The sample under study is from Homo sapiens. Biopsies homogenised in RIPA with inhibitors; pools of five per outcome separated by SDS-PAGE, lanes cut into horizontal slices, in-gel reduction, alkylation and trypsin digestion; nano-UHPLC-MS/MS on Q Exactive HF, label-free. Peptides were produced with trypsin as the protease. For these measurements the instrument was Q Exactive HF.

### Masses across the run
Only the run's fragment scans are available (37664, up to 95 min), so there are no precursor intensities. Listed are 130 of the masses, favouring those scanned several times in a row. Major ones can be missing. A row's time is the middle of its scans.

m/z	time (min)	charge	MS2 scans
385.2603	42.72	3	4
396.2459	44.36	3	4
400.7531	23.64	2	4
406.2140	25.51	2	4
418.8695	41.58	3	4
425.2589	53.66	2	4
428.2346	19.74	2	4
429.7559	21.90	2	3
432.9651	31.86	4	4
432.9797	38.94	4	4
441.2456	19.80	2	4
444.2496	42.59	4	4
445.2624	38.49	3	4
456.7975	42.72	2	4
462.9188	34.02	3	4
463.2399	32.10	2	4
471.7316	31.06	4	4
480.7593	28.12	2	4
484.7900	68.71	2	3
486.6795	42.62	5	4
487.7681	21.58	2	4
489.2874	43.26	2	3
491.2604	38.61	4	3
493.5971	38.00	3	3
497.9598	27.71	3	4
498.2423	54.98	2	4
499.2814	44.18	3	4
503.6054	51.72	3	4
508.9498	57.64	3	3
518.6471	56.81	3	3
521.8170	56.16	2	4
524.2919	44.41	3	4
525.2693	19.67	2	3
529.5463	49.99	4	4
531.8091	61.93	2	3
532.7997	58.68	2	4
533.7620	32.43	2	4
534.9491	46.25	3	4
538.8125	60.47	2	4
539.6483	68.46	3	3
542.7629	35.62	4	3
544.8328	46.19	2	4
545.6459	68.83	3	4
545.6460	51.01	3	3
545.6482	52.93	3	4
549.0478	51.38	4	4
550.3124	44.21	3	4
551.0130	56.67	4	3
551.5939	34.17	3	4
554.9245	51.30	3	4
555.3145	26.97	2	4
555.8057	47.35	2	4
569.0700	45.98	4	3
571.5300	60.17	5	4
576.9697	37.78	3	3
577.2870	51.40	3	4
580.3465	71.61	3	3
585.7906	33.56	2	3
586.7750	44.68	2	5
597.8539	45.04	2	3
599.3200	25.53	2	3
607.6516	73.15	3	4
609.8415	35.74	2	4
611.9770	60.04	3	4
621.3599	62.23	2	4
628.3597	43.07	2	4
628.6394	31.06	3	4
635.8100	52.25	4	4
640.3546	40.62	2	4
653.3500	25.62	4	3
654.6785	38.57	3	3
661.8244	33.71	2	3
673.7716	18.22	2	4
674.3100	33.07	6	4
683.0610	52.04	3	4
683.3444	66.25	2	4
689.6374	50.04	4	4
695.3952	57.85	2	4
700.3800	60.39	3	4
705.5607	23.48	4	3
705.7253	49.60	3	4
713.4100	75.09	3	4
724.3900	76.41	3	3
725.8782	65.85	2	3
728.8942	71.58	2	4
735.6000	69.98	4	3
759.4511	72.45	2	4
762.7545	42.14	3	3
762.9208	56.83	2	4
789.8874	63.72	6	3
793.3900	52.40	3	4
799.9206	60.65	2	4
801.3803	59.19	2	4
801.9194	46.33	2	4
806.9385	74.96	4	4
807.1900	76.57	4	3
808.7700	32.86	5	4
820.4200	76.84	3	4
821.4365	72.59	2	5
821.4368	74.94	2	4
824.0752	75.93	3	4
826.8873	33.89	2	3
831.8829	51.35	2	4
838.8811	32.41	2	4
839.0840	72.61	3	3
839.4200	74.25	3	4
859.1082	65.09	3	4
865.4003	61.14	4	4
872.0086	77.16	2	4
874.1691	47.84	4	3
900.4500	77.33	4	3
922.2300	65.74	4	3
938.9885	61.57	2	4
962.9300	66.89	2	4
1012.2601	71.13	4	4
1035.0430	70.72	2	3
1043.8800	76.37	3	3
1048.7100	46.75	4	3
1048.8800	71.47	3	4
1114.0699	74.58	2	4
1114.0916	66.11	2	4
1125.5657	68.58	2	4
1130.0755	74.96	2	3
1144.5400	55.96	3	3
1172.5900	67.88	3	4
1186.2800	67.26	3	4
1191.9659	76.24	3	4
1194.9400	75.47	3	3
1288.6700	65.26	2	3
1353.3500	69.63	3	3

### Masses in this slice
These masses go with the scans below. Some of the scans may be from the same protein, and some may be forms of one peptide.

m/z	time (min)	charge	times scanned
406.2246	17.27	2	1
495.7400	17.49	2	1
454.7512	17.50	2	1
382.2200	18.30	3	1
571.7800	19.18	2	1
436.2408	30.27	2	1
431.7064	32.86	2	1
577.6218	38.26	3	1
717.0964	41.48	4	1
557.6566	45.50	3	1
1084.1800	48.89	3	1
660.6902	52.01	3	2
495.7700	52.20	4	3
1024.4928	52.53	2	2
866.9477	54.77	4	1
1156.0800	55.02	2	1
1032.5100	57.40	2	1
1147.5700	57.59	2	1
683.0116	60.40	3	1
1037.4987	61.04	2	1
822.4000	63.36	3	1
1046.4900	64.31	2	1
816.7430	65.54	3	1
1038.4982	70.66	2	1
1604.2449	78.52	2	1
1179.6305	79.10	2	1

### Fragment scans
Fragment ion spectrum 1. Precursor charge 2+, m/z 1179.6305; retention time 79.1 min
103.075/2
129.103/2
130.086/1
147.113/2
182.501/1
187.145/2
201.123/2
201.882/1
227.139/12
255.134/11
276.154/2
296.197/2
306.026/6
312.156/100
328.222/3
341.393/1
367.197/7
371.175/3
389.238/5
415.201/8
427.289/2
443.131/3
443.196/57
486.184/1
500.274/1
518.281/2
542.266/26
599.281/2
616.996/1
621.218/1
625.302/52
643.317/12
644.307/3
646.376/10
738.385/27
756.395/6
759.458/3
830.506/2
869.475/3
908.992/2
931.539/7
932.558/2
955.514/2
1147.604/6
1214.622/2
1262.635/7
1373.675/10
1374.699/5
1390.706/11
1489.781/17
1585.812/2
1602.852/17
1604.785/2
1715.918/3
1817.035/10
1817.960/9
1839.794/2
Peaks accounted for:
y1 +K: 147.113
y2 +E: 276.154
y3 +L: 389.238
y4 +E: 518.281
y5 +K: 646.376
y6 +L: 759.458
y7 +A: 830.506
y8 +T: 931.539
y10 +TD: 1147.604
y11 +D: 1262.635
y12 +Q: 1390.706
y13 +V: 1489.781
y14 +L: 1602.852
y15 +I: 1715.918
y16++ +T: 908.992
b2 +(+26)-DL: 255.134
b3 +G: 312.156
b4 +M: 443.196
b5 +V: 542.266
b6 +T: 643.317
b7 +I: 756.395
b8 +L: 869.475
y1-H2O: 129.103
y1-NH3: 130.086
y4-H2O: 500.274
y12-NH3: 1373.675
y14-NH3: 1585.812
b6-H2O: 625.302
b7-H2O: 738.385
a2: 227.139
a4: 415.201
internal VT: 201.123
internal TIL: 328.222
internal VTIL: 427.289
Putative peptide: (+26)-DLGMVTILVQDTDTALKELEK
Confidence in the match: fairly confident
Source protein: Bifunctional epoxide hydrolase 2 (EPHX2, P34913)

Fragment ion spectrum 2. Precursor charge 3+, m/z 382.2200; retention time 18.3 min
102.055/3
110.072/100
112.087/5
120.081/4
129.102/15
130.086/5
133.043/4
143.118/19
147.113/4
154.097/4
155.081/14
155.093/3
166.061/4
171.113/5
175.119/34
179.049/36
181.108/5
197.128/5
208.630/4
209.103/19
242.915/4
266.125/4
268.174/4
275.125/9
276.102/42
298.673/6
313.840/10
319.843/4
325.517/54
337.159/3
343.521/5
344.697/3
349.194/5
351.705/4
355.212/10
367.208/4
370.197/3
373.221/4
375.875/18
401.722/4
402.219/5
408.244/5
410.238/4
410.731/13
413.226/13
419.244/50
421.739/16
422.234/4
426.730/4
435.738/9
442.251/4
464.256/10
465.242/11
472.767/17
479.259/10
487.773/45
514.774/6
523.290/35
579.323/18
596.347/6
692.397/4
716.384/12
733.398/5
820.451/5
Peaks accounted for:
y1 +R: 175.119
y4++ +HQR: 298.673
y5++ +L: 355.212
y6++ +Q: 419.244
y7++ +H: 487.773
y7+++: 325.517
y8++ +A: 523.290
y8+++: 349.194
b2 +VA: 171.113
y3-NH3: 442.251
y5-NH3: 692.397
y6-NH3: 820.451
y6-NH3++: 410.731
y7-NH3++: 479.259
y8-NH3++: 514.774
a2: 143.118
internal AH-CO: 181.108
internal AH: 209.103
internal HQ: 266.125
internal AHQ: 337.159
immonium H: 110.072
immonium R-NH3: 112.087
Putative peptide: VAHQLHQRR
Confidence in the match: confident
Source protein: Sushi domain-containing protein 2 (SUSD2, Q9UGT4)

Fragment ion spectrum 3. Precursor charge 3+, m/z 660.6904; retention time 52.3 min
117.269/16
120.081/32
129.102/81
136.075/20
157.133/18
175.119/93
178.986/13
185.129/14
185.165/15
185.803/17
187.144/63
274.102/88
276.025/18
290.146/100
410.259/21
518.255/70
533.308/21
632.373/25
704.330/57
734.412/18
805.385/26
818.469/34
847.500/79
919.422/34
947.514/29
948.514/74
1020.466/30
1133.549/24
Peaks accounted for:
y1 +R: 175.119
y2 +D: 290.146
y4 +LD: 518.255
y5 +W: 704.330
y6 +T: 805.385
y7 +N: 919.422
y8 +T: 1020.466
y9 +L: 1133.549
b2++ +KK: 129.102
b7: 734.412
b8 +I: 847.500
internal AI-CO: 157.133
internal AI: 185.129
immonium F: 120.081
Putative peptide: KKGFTTAILTNTWLDDR
Confidence in the match: confident
Source protein: Bifunctional epoxide hydrolase 2 (EPHX2, P34913)

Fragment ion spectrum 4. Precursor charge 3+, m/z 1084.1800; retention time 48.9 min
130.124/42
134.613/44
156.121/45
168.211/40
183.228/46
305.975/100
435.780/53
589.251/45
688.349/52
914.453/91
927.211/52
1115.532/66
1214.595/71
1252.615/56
Peaks accounted for:
y6: 688.349
y8 +PE: 914.453
y10 +NS: 1115.532
y11 +V: 1214.595
b6: 589.251
Putative peptide: ASDESVLSM(ox)HKVC(cam)EAGGLFVNSPEEPSLSR via the M+2 peak
Confidence in the match: tentative
Source protein: Bifunctional epoxide hydrolase 2 (EPHX2, P34913), if the peptide is right

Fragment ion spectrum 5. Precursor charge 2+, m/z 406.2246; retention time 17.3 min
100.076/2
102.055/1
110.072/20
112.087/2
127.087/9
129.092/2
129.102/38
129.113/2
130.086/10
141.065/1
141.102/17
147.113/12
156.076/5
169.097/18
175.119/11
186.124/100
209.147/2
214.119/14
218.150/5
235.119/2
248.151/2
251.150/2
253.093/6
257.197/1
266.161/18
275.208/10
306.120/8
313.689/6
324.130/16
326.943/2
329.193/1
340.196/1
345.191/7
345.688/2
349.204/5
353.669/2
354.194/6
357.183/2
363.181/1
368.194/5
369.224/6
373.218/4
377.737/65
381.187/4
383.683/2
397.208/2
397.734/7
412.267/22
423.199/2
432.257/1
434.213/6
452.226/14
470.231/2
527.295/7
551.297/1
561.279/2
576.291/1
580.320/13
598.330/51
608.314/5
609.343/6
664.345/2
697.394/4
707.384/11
Peaks accounted for:
y1 +K: 147.113
y2 +K: 275.208
y3 +H: 412.267
y4 +D: 527.295
y5 +A: 598.330
y6 +V: 697.394
y6++: 349.204
b2 +NV: 214.119
y1-H2O: 129.102
y1-NH3: 130.086
y2-H2O: 257.197
y5-H2O: 580.320
y6-H2O++: 340.196
a2: 186.124
internal DH: 253.093
internal HK: 266.161
internal ADH: 324.130
internal DHK: 381.187
internal VADH: 423.199
internal ADHK: 452.226
immonium H: 110.072
Putative peptide: NVADHKK
Confidence in the match: confident
Source protein: Histone deacetylase 2 (HDAC2, Q92769)

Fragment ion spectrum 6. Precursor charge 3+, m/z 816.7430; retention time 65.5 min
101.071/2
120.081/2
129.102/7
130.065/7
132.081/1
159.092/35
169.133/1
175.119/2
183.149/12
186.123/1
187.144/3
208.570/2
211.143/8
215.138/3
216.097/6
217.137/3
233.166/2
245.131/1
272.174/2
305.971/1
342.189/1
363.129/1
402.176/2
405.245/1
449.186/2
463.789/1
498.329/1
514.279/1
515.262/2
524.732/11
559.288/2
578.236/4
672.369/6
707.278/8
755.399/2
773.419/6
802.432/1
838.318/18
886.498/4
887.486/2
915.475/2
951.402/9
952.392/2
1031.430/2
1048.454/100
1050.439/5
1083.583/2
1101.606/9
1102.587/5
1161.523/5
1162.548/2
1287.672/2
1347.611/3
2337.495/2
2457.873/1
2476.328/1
Peaks accounted for:
y1 +R: 175.119
y3 +NC(cam): 449.186
y4 +E: 578.236
y5 +E: 707.278
y6 +M: 838.318
y7 +L: 951.402
y8 +P: 1048.454
y8++: 524.732
y9 +I: 1161.523
y10 +W: 1347.611
b2 +LM: 245.131
b5 +KGE: 559.288
b6 +I: 672.369
b7 +T: 773.419
b8 +L: 886.498
b10 +SQ: 1101.606
b11 +W: 1287.672
y8-NH3: 1031.430
b7-H2O: 755.399
b10-H2O: 1083.583
a2: 217.137
internal IP-CO: 183.149
internal KG: 186.123
internal IT-CO: 187.144
internal IP: 211.143
internal IT: 215.138
internal SQ: 216.097
internal SQW: 402.176
internal LSQW: 515.262
immonium Q: 101.071
immonium W: 159.092
Putative peptide: LMKGEITLSQWIPLMEENC(cam)R
Confidence in the match: confident
Source protein: Bifunctional epoxide hydrolase 2 (EPHX2, P34913)

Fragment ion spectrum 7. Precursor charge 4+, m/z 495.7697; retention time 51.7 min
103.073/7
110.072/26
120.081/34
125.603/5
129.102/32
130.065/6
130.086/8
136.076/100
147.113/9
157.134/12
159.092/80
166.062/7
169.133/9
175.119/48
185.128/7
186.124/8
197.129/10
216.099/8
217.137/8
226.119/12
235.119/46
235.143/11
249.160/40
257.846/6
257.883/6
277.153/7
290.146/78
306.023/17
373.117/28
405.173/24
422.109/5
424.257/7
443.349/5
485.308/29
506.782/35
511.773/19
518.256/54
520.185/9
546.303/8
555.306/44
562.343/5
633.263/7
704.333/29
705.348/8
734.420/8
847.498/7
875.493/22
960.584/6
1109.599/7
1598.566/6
Same neutral mass as scan 3, in a different charge state. Shared peaks include scan 3's b2++, b7, b8, y1, y2, y4 and y5.
Peaks accounted for:
y1 +R: 175.119
y2 +D: 290.146
y3 +D: 405.173
y4 +L: 518.256
y5 +W: 704.333
b2++ +KK: 129.102
b5 +GFT: 562.343
b7 +TA: 734.420
b8 +I: 847.498
b8++: 424.257
b9 +L: 960.584
internal AI-CO: 157.134
internal AI: 185.128
internal KG: 186.124
internal TN: 216.099
immonium F: 120.081
immonium W: 159.092
Putative peptide: KKGFTTAILTNTWLDDR
Confidence in the match: confident
Source protein: Bifunctional epoxide hydrolase 2 (EPHX2, P34913)

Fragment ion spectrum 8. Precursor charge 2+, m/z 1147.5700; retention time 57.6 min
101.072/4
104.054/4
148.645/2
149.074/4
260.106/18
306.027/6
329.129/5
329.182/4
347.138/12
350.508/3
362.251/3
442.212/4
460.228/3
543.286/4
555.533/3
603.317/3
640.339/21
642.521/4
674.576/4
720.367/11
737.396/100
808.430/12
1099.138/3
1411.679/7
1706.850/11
Peaks accounted for:
y5: 543.286
y6 +P: 640.339
y7 +P: 737.396
y8 +A: 808.430
y13: 1411.679
y16 +PVV: 1706.850
b2 +MQ: 260.106
b3 +S: 347.138
b4 +L: 460.228
y7-NH3: 720.367
b3-H2O: 329.129
b4-H2O: 442.212
internal QSL: 329.182
immonium Q: 101.072
immonium M: 104.054
Putative peptide: MQSLQPVVSC(cam)GWLAPPPNGQK
Confidence in the match: fairly confident
Source protein: Sushi domain-containing protein 2 (SUSD2, Q9UGT4)

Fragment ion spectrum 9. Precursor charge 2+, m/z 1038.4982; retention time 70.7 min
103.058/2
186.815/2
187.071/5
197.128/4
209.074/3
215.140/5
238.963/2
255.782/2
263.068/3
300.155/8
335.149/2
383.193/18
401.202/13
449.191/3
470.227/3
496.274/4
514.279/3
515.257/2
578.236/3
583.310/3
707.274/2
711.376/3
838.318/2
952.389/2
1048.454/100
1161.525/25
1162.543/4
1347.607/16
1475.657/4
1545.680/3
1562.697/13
Against scan 6, this peptide measures about 372.23 Da lighter. The peaks in common include that scan's y3, y4, y5, y6, y8, y9 and y10. Moved by the same mass: scan 6's b7 to 401.202 (b4 here), b8 to 514.279 (b5 here).
Peaks accounted for:
y2 +C(cam)R: 335.149
y3 +N: 449.191
y4 +E: 578.236
y5 +E: 707.274
y6 +M: 838.318
y8 +PL: 1048.454
y9 +I: 1161.525
y10 +W: 1347.607
y11 +Q: 1475.657
y12 +S: 1562.697
b2 +GE: 187.071
b3 +I: 300.155
b4 +T: 401.202
b5 +L: 514.279
y12-NH3: 1545.680
b4-H2O: 383.193
b5-H2O: 496.274
b6-H2O: 583.310
b7-H2O: 711.376
internal IT-H2O: 197.128
internal IT: 215.140
internal LSQW: 515.257
Putative peptide: GEITLSQWIPLMEENC(cam)R
Confidence in the match: confident
Source protein: Bifunctional epoxide hydrolase 2 (EPHX2, P34913)

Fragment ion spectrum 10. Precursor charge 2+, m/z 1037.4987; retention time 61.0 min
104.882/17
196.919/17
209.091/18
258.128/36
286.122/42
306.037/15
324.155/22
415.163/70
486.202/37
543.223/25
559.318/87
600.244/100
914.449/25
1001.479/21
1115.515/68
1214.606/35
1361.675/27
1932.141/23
Peaks accounted for:
y5: 559.318
y8 +PEE: 914.449
y9 +S: 1001.479
y11 +VN: 1214.606
y12 +F: 1361.675
b2 +(+26)-VC(cam): 286.122
b3 +E: 415.163
b4 +A: 486.202
b5 +G: 543.223
b6 +G: 600.244
a2: 258.128
Putative peptide: (+26)-VC(cam)EAGGLFVNSPEEPSLSR
Confidence in the match: fairly confident
Source protein: Bifunctional epoxide hydrolase 2 (EPHX2, P34913)

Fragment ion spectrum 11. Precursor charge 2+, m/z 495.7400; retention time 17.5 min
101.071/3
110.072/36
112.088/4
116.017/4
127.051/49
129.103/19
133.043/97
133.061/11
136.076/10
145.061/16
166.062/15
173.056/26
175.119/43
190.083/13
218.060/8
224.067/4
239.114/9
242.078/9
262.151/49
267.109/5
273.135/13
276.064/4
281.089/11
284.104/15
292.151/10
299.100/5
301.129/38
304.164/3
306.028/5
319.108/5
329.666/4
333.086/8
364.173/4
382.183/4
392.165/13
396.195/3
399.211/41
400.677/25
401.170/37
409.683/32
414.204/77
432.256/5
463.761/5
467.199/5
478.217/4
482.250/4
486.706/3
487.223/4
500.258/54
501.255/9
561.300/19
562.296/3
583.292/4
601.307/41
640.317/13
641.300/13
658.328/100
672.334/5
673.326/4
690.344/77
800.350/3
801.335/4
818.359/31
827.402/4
Peaks accounted for:
y1 +R: 175.119
y2 +E: 304.164
y3 +K: 432.256
y4 +E: 561.300
y5 +E: 690.344
y6 +H: 827.402
y6++: 414.204
b2 +YH: 301.129
y5-H2O: 672.334
a2: 273.135
parent-NH3++: 487.223
immonium H: 110.072
immonium R-NH3: 112.088
immonium Y: 136.076
Putative peptide: YHEEKER
Confidence in the match: fairly confident
Source protein: Splicing factor 3A subunit 3 (SF3A3, Q12874)

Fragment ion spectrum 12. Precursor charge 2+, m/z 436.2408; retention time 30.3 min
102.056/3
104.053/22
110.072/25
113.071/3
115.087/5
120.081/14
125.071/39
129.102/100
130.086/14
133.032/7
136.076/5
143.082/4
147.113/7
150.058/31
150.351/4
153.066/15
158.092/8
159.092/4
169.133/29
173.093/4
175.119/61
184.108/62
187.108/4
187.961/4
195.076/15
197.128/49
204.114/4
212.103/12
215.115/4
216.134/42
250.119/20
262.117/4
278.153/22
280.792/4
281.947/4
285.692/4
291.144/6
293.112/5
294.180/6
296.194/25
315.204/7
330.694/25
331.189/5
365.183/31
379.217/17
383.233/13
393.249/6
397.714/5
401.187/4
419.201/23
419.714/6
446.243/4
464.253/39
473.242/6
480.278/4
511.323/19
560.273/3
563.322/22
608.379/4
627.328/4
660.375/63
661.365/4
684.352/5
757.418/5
Peaks accounted for:
y1 +M: 150.058
y2 +K: 278.153
y3 +S: 365.183
y4 +V: 464.253
y5 +V: 563.322
y6 +P: 660.375
y6++: 330.694
y7++ +P: 379.217
b2 +NP: 212.103
y4-H2O: 446.243
b2-NH3: 195.076
b3-H2O: 291.144
a2: 184.108
internal PPV: 294.180
internal PVV: 296.194
internal VSK: 315.204
internal PPVV: 393.249
internal PPVVS: 480.278
internal PVVSK: 511.323
internal PPVVSK: 608.379
immonium M: 104.053
Putative peptide: NPPVVSKM
Confidence in the match: confident
Source protein: Bifunctional epoxide hydrolase 2 (EPHX2, P34913)

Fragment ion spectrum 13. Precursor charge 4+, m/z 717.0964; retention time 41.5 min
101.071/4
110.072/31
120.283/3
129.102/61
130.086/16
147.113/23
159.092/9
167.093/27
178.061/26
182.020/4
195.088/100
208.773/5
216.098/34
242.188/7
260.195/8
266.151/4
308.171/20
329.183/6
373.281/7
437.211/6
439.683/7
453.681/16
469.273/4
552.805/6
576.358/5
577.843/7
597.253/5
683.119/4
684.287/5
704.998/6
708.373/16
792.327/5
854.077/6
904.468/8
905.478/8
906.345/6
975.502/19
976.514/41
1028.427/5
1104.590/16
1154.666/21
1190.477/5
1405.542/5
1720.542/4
Peaks accounted for:
y1 +K: 147.113
y2 +I: 260.195
y3 +L: 373.281
y10: 1154.666
y10++: 577.843
b2 +GH: 195.088
b3 +I: 308.171
b4 +E: 437.211
b8: 906.345
b8++: 453.681
y1-H2O: 129.102
y1-NH3: 130.086
y2-H2O: 242.188
a2: 167.093
immonium Q: 101.071
immonium H: 110.072
immonium W: 159.092
Putative peptide: GHIEDC(cam)GHWTQM(ox)DKPTEVNQILIK
Confidence in the match: fairly confident
Source protein: Bifunctional epoxide hydrolase 2 (EPHX2, P34913)

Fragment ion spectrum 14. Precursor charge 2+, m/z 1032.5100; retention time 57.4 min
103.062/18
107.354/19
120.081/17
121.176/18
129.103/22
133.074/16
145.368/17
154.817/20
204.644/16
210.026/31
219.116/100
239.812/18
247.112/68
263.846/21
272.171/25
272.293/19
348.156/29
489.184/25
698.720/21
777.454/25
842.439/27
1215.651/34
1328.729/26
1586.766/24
Peaks accounted for:
y6: 777.454
y9 +QFY: 1215.651
y10 +I: 1328.729
b2 +M(ox)V: 247.112
b3 +T: 348.156
y1-H2O: 129.103
a2: 219.116
internal TEEE: 489.184
immonium F: 120.081
Putative peptide: M(ox)VTEEEIQFYVQQFKK via the M+1 peak
Confidence in the match: fairly confident
Source protein: Bifunctional epoxide hydrolase 2 (EPHX2, P34913)

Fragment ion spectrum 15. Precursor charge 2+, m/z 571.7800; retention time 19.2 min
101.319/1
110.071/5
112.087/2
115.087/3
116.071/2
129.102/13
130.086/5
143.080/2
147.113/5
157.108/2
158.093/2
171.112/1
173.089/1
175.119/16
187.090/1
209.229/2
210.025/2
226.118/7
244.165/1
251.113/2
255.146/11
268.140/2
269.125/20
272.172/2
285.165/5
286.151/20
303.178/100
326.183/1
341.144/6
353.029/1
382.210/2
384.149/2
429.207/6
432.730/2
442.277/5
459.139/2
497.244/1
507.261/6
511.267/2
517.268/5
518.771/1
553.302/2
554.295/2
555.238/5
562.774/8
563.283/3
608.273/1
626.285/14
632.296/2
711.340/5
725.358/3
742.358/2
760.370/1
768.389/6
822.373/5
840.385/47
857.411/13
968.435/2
Peaks accounted for:
y1 +R: 175.119
y2 +Q: 303.178
y4 +VD: 517.268
y5 +D: 632.296
y6 +Q: 760.370
y7 +P: 857.411
y7++: 429.207
y8++ +R: 507.261
b2 +ER: 286.151
b4 +PQ: 511.267
b5 +D: 626.285
b6 +V: 725.358
b7 +D: 840.385
b8 +Q: 968.435
y1-H2O: 157.108
y1-NH3: 158.093
y2-H2O: 285.165
y6-H2O: 742.358
b2-H2O: 268.140
b2-NH3: 269.125
b5-H2O: 608.273
b7-H2O: 822.373
parent-H2O++: 562.774
internal PQ: 226.118
internal PQD: 341.144
internal RPQD: 497.244
internal PQDVD: 555.238
immonium R-NH3: 112.087
Putative peptide: ERPQDVDQR
Confidence in the match: confident
Source protein: RAC-alpha serine/threonine-protein kinase (AKT1, P31749)

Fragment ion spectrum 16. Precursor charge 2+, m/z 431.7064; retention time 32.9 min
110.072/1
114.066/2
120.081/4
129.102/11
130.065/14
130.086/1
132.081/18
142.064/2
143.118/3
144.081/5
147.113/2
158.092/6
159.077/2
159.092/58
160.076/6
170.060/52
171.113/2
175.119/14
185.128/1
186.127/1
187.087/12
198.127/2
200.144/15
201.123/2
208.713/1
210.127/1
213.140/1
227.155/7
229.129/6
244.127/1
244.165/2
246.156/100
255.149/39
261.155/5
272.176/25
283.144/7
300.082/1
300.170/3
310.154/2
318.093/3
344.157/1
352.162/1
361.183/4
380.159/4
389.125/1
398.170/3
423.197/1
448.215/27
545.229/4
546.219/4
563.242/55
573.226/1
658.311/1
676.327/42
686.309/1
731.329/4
Peaks accounted for:
y1 +R: 175.119
y2 +A: 246.156
y3 +D: 361.183
y4 +S: 448.215
y5 +D: 563.242
y6 +L: 676.327
b2 +WL: 300.170
y1-NH3: 158.092
y2-NH3: 229.129
y3-NH3: 344.157
y5-H2O: 545.229
y5-NH3: 546.219
y6-H2O: 658.311
a2: 272.176
parent-NH3++: 423.197
internal DSD-H2O: 300.082
internal DSD: 318.093
immonium W: 159.092
Putative peptide: WLDSDAR
Confidence in the match: confident
Source protein: Bifunctional epoxide hydrolase 2 (EPHX2, P34913)

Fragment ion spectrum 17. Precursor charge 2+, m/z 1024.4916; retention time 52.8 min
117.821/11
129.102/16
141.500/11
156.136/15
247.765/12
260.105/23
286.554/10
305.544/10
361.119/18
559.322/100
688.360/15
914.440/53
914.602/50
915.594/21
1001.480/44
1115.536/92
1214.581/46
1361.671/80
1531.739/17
Against scan 10, this peptide measures about 26.01 Da lighter. Recurring here: scan 10's y5, y8, y9, y11 and y12. Moved by the same mass: that scan's b2 to 260.105.
Peaks accounted for:
y5: 559.322
y6 +E: 688.360
y8 +PE: 914.440
y9 +S: 1001.480
y10 +N: 1115.536
y11 +V: 1214.581
y12 +F: 1361.671
b2 +VC(cam): 260.105
internal C(cam)EA: 361.119
Putative peptide: VC(cam)EAGGLFVNSPEEPSLSR
Confidence in the match: fairly confident
Source protein: Bifunctional epoxide hydrolase 2 (EPHX2, P34913)

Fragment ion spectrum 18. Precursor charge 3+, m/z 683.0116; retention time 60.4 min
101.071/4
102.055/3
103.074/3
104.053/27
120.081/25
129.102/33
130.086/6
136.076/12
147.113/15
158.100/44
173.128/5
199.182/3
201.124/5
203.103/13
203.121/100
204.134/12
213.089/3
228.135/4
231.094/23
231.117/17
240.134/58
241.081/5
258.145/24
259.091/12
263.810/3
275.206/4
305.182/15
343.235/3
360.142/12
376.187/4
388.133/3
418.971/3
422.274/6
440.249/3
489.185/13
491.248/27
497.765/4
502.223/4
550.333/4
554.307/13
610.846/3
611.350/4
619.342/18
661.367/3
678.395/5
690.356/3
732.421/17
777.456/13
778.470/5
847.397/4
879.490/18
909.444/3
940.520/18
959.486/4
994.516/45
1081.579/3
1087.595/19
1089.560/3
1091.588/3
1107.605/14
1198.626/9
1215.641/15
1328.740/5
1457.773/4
Peaks accounted for:
y1 +K: 147.113
y2 +K: 275.206
y3 +F: 422.274
y4 +Q: 550.333
y5 +Q: 678.395
y6 +V: 777.456
y7 +Y: 940.520
y8 +F: 1087.595
y9 +Q: 1215.641
y10 +I: 1328.740
y11 +E: 1457.773
b2 +MV: 231.117
y1-H2O: 129.102
y1-NH3: 130.086
y5-NH3: 661.367
y9-NH3: 1198.626
a2: 203.121
internal TEE: 360.142
internal EEE: 388.133
internal TEEE: 489.185
immonium Q: 101.071
immonium E: 102.055
immonium M: 104.053
immonium F: 120.081
immonium Y: 136.076
Putative peptide: MVTEEEIQFYVQQFKK
Confidence in the match: confident
Source protein: Bifunctional epoxide hydrolase 2 (EPHX2, P34913)
Likely co-fragmented peptide: GSLLDFLKGETGK/2 at m/z 682.88, with y2 204.134, b3 258.145, y3 305.182, y5 491.248, y6 619.342, y7 732.421, y8 879.490, y9 994.516, y10 1107.605

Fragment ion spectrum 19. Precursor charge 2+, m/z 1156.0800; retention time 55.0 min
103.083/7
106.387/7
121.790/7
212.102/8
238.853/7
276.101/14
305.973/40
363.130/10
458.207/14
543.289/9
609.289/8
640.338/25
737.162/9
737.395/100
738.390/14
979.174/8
Peaks accounted for:
y5: 543.289
y6 +P: 640.338
y7 +P: 737.395
b2 +M(ox)Q: 276.101
b3 +S: 363.130
b2-CH4SO: 212.102
b4-H2O: 458.207
Putative peptide: M(ox)QSLQPVVSC(cam)GWLAPPPNGQK via the M+1 peak
Confidence in the match: fairly confident
Source protein: Sushi domain-containing protein 2 (SUSD2, Q9UGT4)

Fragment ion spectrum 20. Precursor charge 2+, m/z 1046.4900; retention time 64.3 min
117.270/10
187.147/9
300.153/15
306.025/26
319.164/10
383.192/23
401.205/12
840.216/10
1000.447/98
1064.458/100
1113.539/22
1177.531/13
Compared with scan 9, the neutral mass is about 15.98 Da heavier. Recurring here: that scan's b3 and b4. Moved by the same mass: scan 9's y8 to 1064.458, y9 to 1177.531.
Peaks accounted for:
y8: 1064.458
y9 +I: 1177.531
b3 +GEI: 300.153
b4 +T: 401.205
y8-CH4SO: 1000.447
y9-CH4SO: 1113.539
b4-H2O: 383.192
Putative peptide: GEITLSQWIPLM(ox)EENC(cam)R
Confidence in the match: fairly confident
Source protein: Bifunctional epoxide hydrolase 2 (EPHX2, P34913)

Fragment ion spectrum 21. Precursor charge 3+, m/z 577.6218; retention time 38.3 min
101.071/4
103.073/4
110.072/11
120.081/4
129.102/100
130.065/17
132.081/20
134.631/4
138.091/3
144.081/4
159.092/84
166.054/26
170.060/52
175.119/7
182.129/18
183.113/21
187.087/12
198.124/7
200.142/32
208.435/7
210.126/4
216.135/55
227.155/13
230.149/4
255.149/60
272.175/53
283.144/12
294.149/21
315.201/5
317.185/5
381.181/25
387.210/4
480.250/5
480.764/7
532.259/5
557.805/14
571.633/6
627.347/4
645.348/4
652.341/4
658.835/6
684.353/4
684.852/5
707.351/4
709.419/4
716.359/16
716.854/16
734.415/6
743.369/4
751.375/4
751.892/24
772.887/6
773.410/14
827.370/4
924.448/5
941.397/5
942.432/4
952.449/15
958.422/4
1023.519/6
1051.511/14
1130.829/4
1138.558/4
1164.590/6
Peaks accounted for:
y1 +M(ox): 166.054
y2 +K: 294.149
y3 +S: 381.181
y4 +V: 480.250
y7 +PPV: 773.410
y7++: 387.210
y10++ +ARN: 557.805
y12++ +SD: 658.835
y13++ +D: 716.359
y14++ +L: 772.887
b8: 958.422
y2-CH4SO: 230.149
y3-CH4SO: 317.185
y13-CH4SO++: 684.353
y13-H2O++: 707.351
b7-NH3: 827.370
b8-NH3: 941.397
a2: 272.175
internal VSK: 315.201
immonium W: 159.092
y13-CH4SO++ iso1: 684.852
y13++ iso1: 716.854
Putative peptide: WLDSDARNPPVVSKM(ox)
Confidence in the match: confident
Source protein: Bifunctional epoxide hydrolase 2 (EPHX2, P34913)

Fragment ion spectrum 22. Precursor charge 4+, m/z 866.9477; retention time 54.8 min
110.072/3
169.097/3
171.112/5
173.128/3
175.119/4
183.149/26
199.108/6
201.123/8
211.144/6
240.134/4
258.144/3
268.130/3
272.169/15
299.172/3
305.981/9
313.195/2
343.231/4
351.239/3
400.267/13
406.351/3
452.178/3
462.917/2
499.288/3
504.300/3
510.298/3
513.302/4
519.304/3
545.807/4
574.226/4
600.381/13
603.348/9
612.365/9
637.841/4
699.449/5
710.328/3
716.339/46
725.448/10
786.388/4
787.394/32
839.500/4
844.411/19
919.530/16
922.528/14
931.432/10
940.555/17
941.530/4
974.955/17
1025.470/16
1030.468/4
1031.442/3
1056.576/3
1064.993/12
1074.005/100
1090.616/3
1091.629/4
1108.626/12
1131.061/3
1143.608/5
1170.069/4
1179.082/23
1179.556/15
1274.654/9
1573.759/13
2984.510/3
Peaks accounted for:
y1 +R: 175.119
y2 +P: 272.169
y3 +K: 400.267
y5 +TV: 600.381
y6 +V: 699.449
y8 +GY: 919.530
y9 +H: 1056.576
y10 +S: 1143.608
y11 +M: 1274.654
y11++: 637.841
y14 +PSD: 1573.759
y14++: 787.394
y15++ +N: 844.411
y16++ +C(pam): 931.432
y17++ +S: 974.955
y18++ +T: 1025.470
y19++ +P: 1074.005
y19+++: 716.339
y21++ +PL: 1179.082
y21+++: 786.388
b2 +VT: 201.123
b3 +G: 258.144
b5 +IQ: 499.288
b6 +L: 612.365
b7 +L: 725.448
b8 +N: 839.500
b9 +T: 940.555
b11 +PA: 1108.626
y19-H2O++: 1064.993
y21-H2O++: 1170.069
b3-H2O: 240.134
b9-H2O: 922.528
b11-H2O: 1090.616
b11-NH3: 1091.629
a2: 173.128
internal PA: 169.097
internal GI: 171.112
internal PL-CO: 183.149
internal TP: 199.108
internal PL: 211.144
internal GIQ: 299.172
internal PTSC(pam)N: 574.226
immonium H: 110.072
Putative peptide: VTGIQLLNTPAPLPTSC(pam)NPSDMSHGYVTVKPR
Confidence in the match: fairly confident
Source protein: Bifunctional epoxide hydrolase 2 (EPHX2, P34913)

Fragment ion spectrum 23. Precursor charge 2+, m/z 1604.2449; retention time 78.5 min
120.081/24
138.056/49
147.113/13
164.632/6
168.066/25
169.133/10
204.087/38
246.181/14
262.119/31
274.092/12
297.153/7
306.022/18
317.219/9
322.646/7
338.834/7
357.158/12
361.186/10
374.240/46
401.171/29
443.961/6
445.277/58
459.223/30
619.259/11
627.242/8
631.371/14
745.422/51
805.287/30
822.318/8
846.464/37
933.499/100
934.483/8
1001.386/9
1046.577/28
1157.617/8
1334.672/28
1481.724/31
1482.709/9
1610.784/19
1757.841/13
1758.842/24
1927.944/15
Peaks accounted for:
y1 +K: 147.113
y2 +V: 246.181
y3 +A: 317.219
y4 +G: 374.240
y5 +A: 445.277
y7 +SV: 631.371
y9 +GG: 745.422
y10 +T: 846.464
y11 +S: 933.499
y12 +L: 1046.577
y14 +C(cam)Q: 1334.672
y15 +F: 1481.724
y16 +E: 1610.784
y17 +F: 1757.841
y19 +GL: 1927.944
b2 +FN: 262.119
b3 +V: 361.186
b7: 822.318
y13-NH3: 1157.617
b7-NH3: 805.287
b9-NH3: 1001.386
internal C(cam)PV: 357.158
internal PVFD: 459.223
immonium F: 120.081
y17 iso1: 1758.842
Putative peptide: FNVGEDC(cam)PVFDGLFEFC(cam)QLSTGGSVAGAVK
Confidence in the match: confident
Source protein: Histone deacetylase 2 (HDAC2, Q92769)

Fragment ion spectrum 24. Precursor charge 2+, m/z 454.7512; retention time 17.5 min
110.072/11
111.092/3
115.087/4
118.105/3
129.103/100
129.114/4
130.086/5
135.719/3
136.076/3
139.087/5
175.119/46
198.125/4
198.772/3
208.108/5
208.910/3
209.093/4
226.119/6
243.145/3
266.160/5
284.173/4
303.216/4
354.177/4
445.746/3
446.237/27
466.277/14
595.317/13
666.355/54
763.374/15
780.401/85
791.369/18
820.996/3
Peaks accounted for:
y1 +R: 175.119
y2 +K: 303.216
y3 +Y: 466.277
y4 +E: 595.317
y5 +A: 666.355
y6 +N: 780.401
b2 +KN: 243.145
y6-NH3: 763.374
b2-NH3: 226.119
parent-H2O++: 445.746
parent-NH3++: 446.237
immonium R: 129.114
immonium Y: 136.076
Putative peptide: KNAEYKR
Confidence in the match: confident
Source protein: Splicing factor 3A subunit 3 (SF3A3, Q12874)

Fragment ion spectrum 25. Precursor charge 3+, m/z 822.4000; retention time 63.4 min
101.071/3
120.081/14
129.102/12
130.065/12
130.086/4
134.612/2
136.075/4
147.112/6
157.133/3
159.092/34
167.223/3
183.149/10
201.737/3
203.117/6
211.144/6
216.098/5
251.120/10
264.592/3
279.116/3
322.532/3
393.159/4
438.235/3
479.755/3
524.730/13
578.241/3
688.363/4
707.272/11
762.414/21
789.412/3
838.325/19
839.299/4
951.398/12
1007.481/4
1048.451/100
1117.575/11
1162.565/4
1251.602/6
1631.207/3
Peaks accounted for:
y4: 578.241
y5 +E: 707.272
y6 +M: 838.325
y7 +L: 951.398
y8 +P: 1048.451
y8++: 524.730
b6: 688.363
b7 +T: 789.412
b10 +LSQ: 1117.575
internal IP-CO: 183.149
internal IP: 211.144
internal SQ: 216.098
immonium Q: 101.071
immonium W: 159.092
Putative peptide: LM(ox)KGEITLSQWIPLMEENC(cam)R via the M+1 peak
Confidence in the match: leaning
Also possible: LM(ox)KGEITLSQ(deam)WIPLMEENC(cam)R (doubtful)
The 1 Da shift has two readings: isotope or deamidation.
Source protein: Bifunctional epoxide hydrolase 2 (EPHX2, P34913)

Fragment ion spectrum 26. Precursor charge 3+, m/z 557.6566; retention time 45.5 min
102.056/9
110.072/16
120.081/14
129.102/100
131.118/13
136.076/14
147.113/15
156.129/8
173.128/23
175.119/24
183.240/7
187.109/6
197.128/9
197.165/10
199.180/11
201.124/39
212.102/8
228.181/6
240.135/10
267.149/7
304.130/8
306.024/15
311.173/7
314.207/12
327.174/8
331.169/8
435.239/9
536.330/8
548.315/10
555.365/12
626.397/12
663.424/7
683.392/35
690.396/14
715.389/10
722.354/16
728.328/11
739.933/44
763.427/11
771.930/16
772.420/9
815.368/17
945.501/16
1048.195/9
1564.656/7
Peaks accounted for:
y1 +R: 175.119
y3 +M(ox)L: 435.239
y4 +L: 548.315
y6 +AA: 690.396
y12++: 715.389
y13++ +I: 771.930
y6-CH4SO: 626.397
y12-CH4SO++: 683.392
y13-NH3++: 763.427
b13-H2O++: 739.933
Putative peptide: KINRPMLQAALM(ox)LR
Confidence in the match: fairly confident
Source protein: Bifunctional epoxide hydrolase 2 (EPHX2, P34913)

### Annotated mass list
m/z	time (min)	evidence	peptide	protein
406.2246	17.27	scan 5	NVADHKK	HDAC2
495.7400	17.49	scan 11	YHEEKER	SF3A3
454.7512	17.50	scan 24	KNAEYKR	SF3A3
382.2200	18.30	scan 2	VAHQLHQRR	SUSD2
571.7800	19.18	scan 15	ERPQDVDQR	AKT1
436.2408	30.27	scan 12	NPPVVSKM	EPHX2
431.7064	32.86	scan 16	WLDSDAR	EPHX2
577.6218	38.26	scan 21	WLDSDARNPPVVSKM(ox)	EPHX2
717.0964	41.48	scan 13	GHIEDC(cam)GHWTQM(ox)DKPTEVNQILIK	EPHX2
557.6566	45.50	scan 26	KINRPMLQAALM(ox)LR	EPHX2
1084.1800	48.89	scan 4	ASDESVLSM(ox)HKVC(cam)EAGGLFVNSPEEPSLSR via the M+2 peak (uncertain)	EPHX2, if the peptide is right
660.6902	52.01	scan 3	KKGFTTAILTNTWLDDR	EPHX2
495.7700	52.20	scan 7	KKGFTTAILTNTWLDDR	EPHX2
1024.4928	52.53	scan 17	VC(cam)EAGGLFVNSPEEPSLSR	EPHX2
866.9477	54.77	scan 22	VTGIQLLNTPAPLPTSC(pam)NPSDMSHGYVTVKPR	EPHX2
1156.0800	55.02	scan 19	M(ox)QSLQPVVSC(cam)GWLAPPPNGQK via the M+1 peak	SUSD2
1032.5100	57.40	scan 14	M(ox)VTEEEIQFYVQQFKK via the M+1 peak	EPHX2
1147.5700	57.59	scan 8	MQSLQPVVSC(cam)GWLAPPPNGQK	SUSD2
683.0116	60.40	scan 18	MVTEEEIQFYVQQFKK	EPHX2
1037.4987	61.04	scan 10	(+26)-VC(cam)EAGGLFVNSPEEPSLSR	EPHX2
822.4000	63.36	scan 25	LM(ox)KGEITLSQWIPLMEENC(cam)R via the M+1 peak (uncertain)	EPHX2
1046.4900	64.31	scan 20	GEITLSQWIPLM(ox)EENC(cam)R	EPHX2
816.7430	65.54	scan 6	LMKGEITLSQWIPLMEENC(cam)R	EPHX2
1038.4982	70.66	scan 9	GEITLSQWIPLMEENC(cam)R	EPHX2
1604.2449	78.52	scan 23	FNVGEDC(cam)PVFDGLFEFC(cam)QLSTGGSVAGAVK	HDAC2
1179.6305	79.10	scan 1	(+26)-DLGMVTILVQDTDTALKELEK	EPHX2

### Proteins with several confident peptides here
- Scans 1, 3, 6, 7, 9, 10, 12, 13, 14, 16, 17, 18, 20, 21, 22, 25 and 26: 12 peptides of Bifunctional epoxide hydrolase 2 (EPHX2, P34913). These scans cover residues 53-72, 100-130, 195-247, 422-456 and 517-555 of its 555 residues. Scan 4 may belong here too.
- Scans 2, 8 and 19: 2 peptides of Sushi domain-containing protein 2 (SUSD2, Q9UGT4). These scans cover residues 707-736 of its 822 residues.
- Scans 5 and 23: 2 peptides of Histone deacetylase 2 (HDAC2, Q92769). These scans cover residues 95-124 and 434-440 of its 488 residues.
- Scans 11 and 24: 2 peptides of Splicing factor 3A subunit 3 (SF3A3, Q12874). These scans cover residues 11-17 and 178-184 of its 501 residues.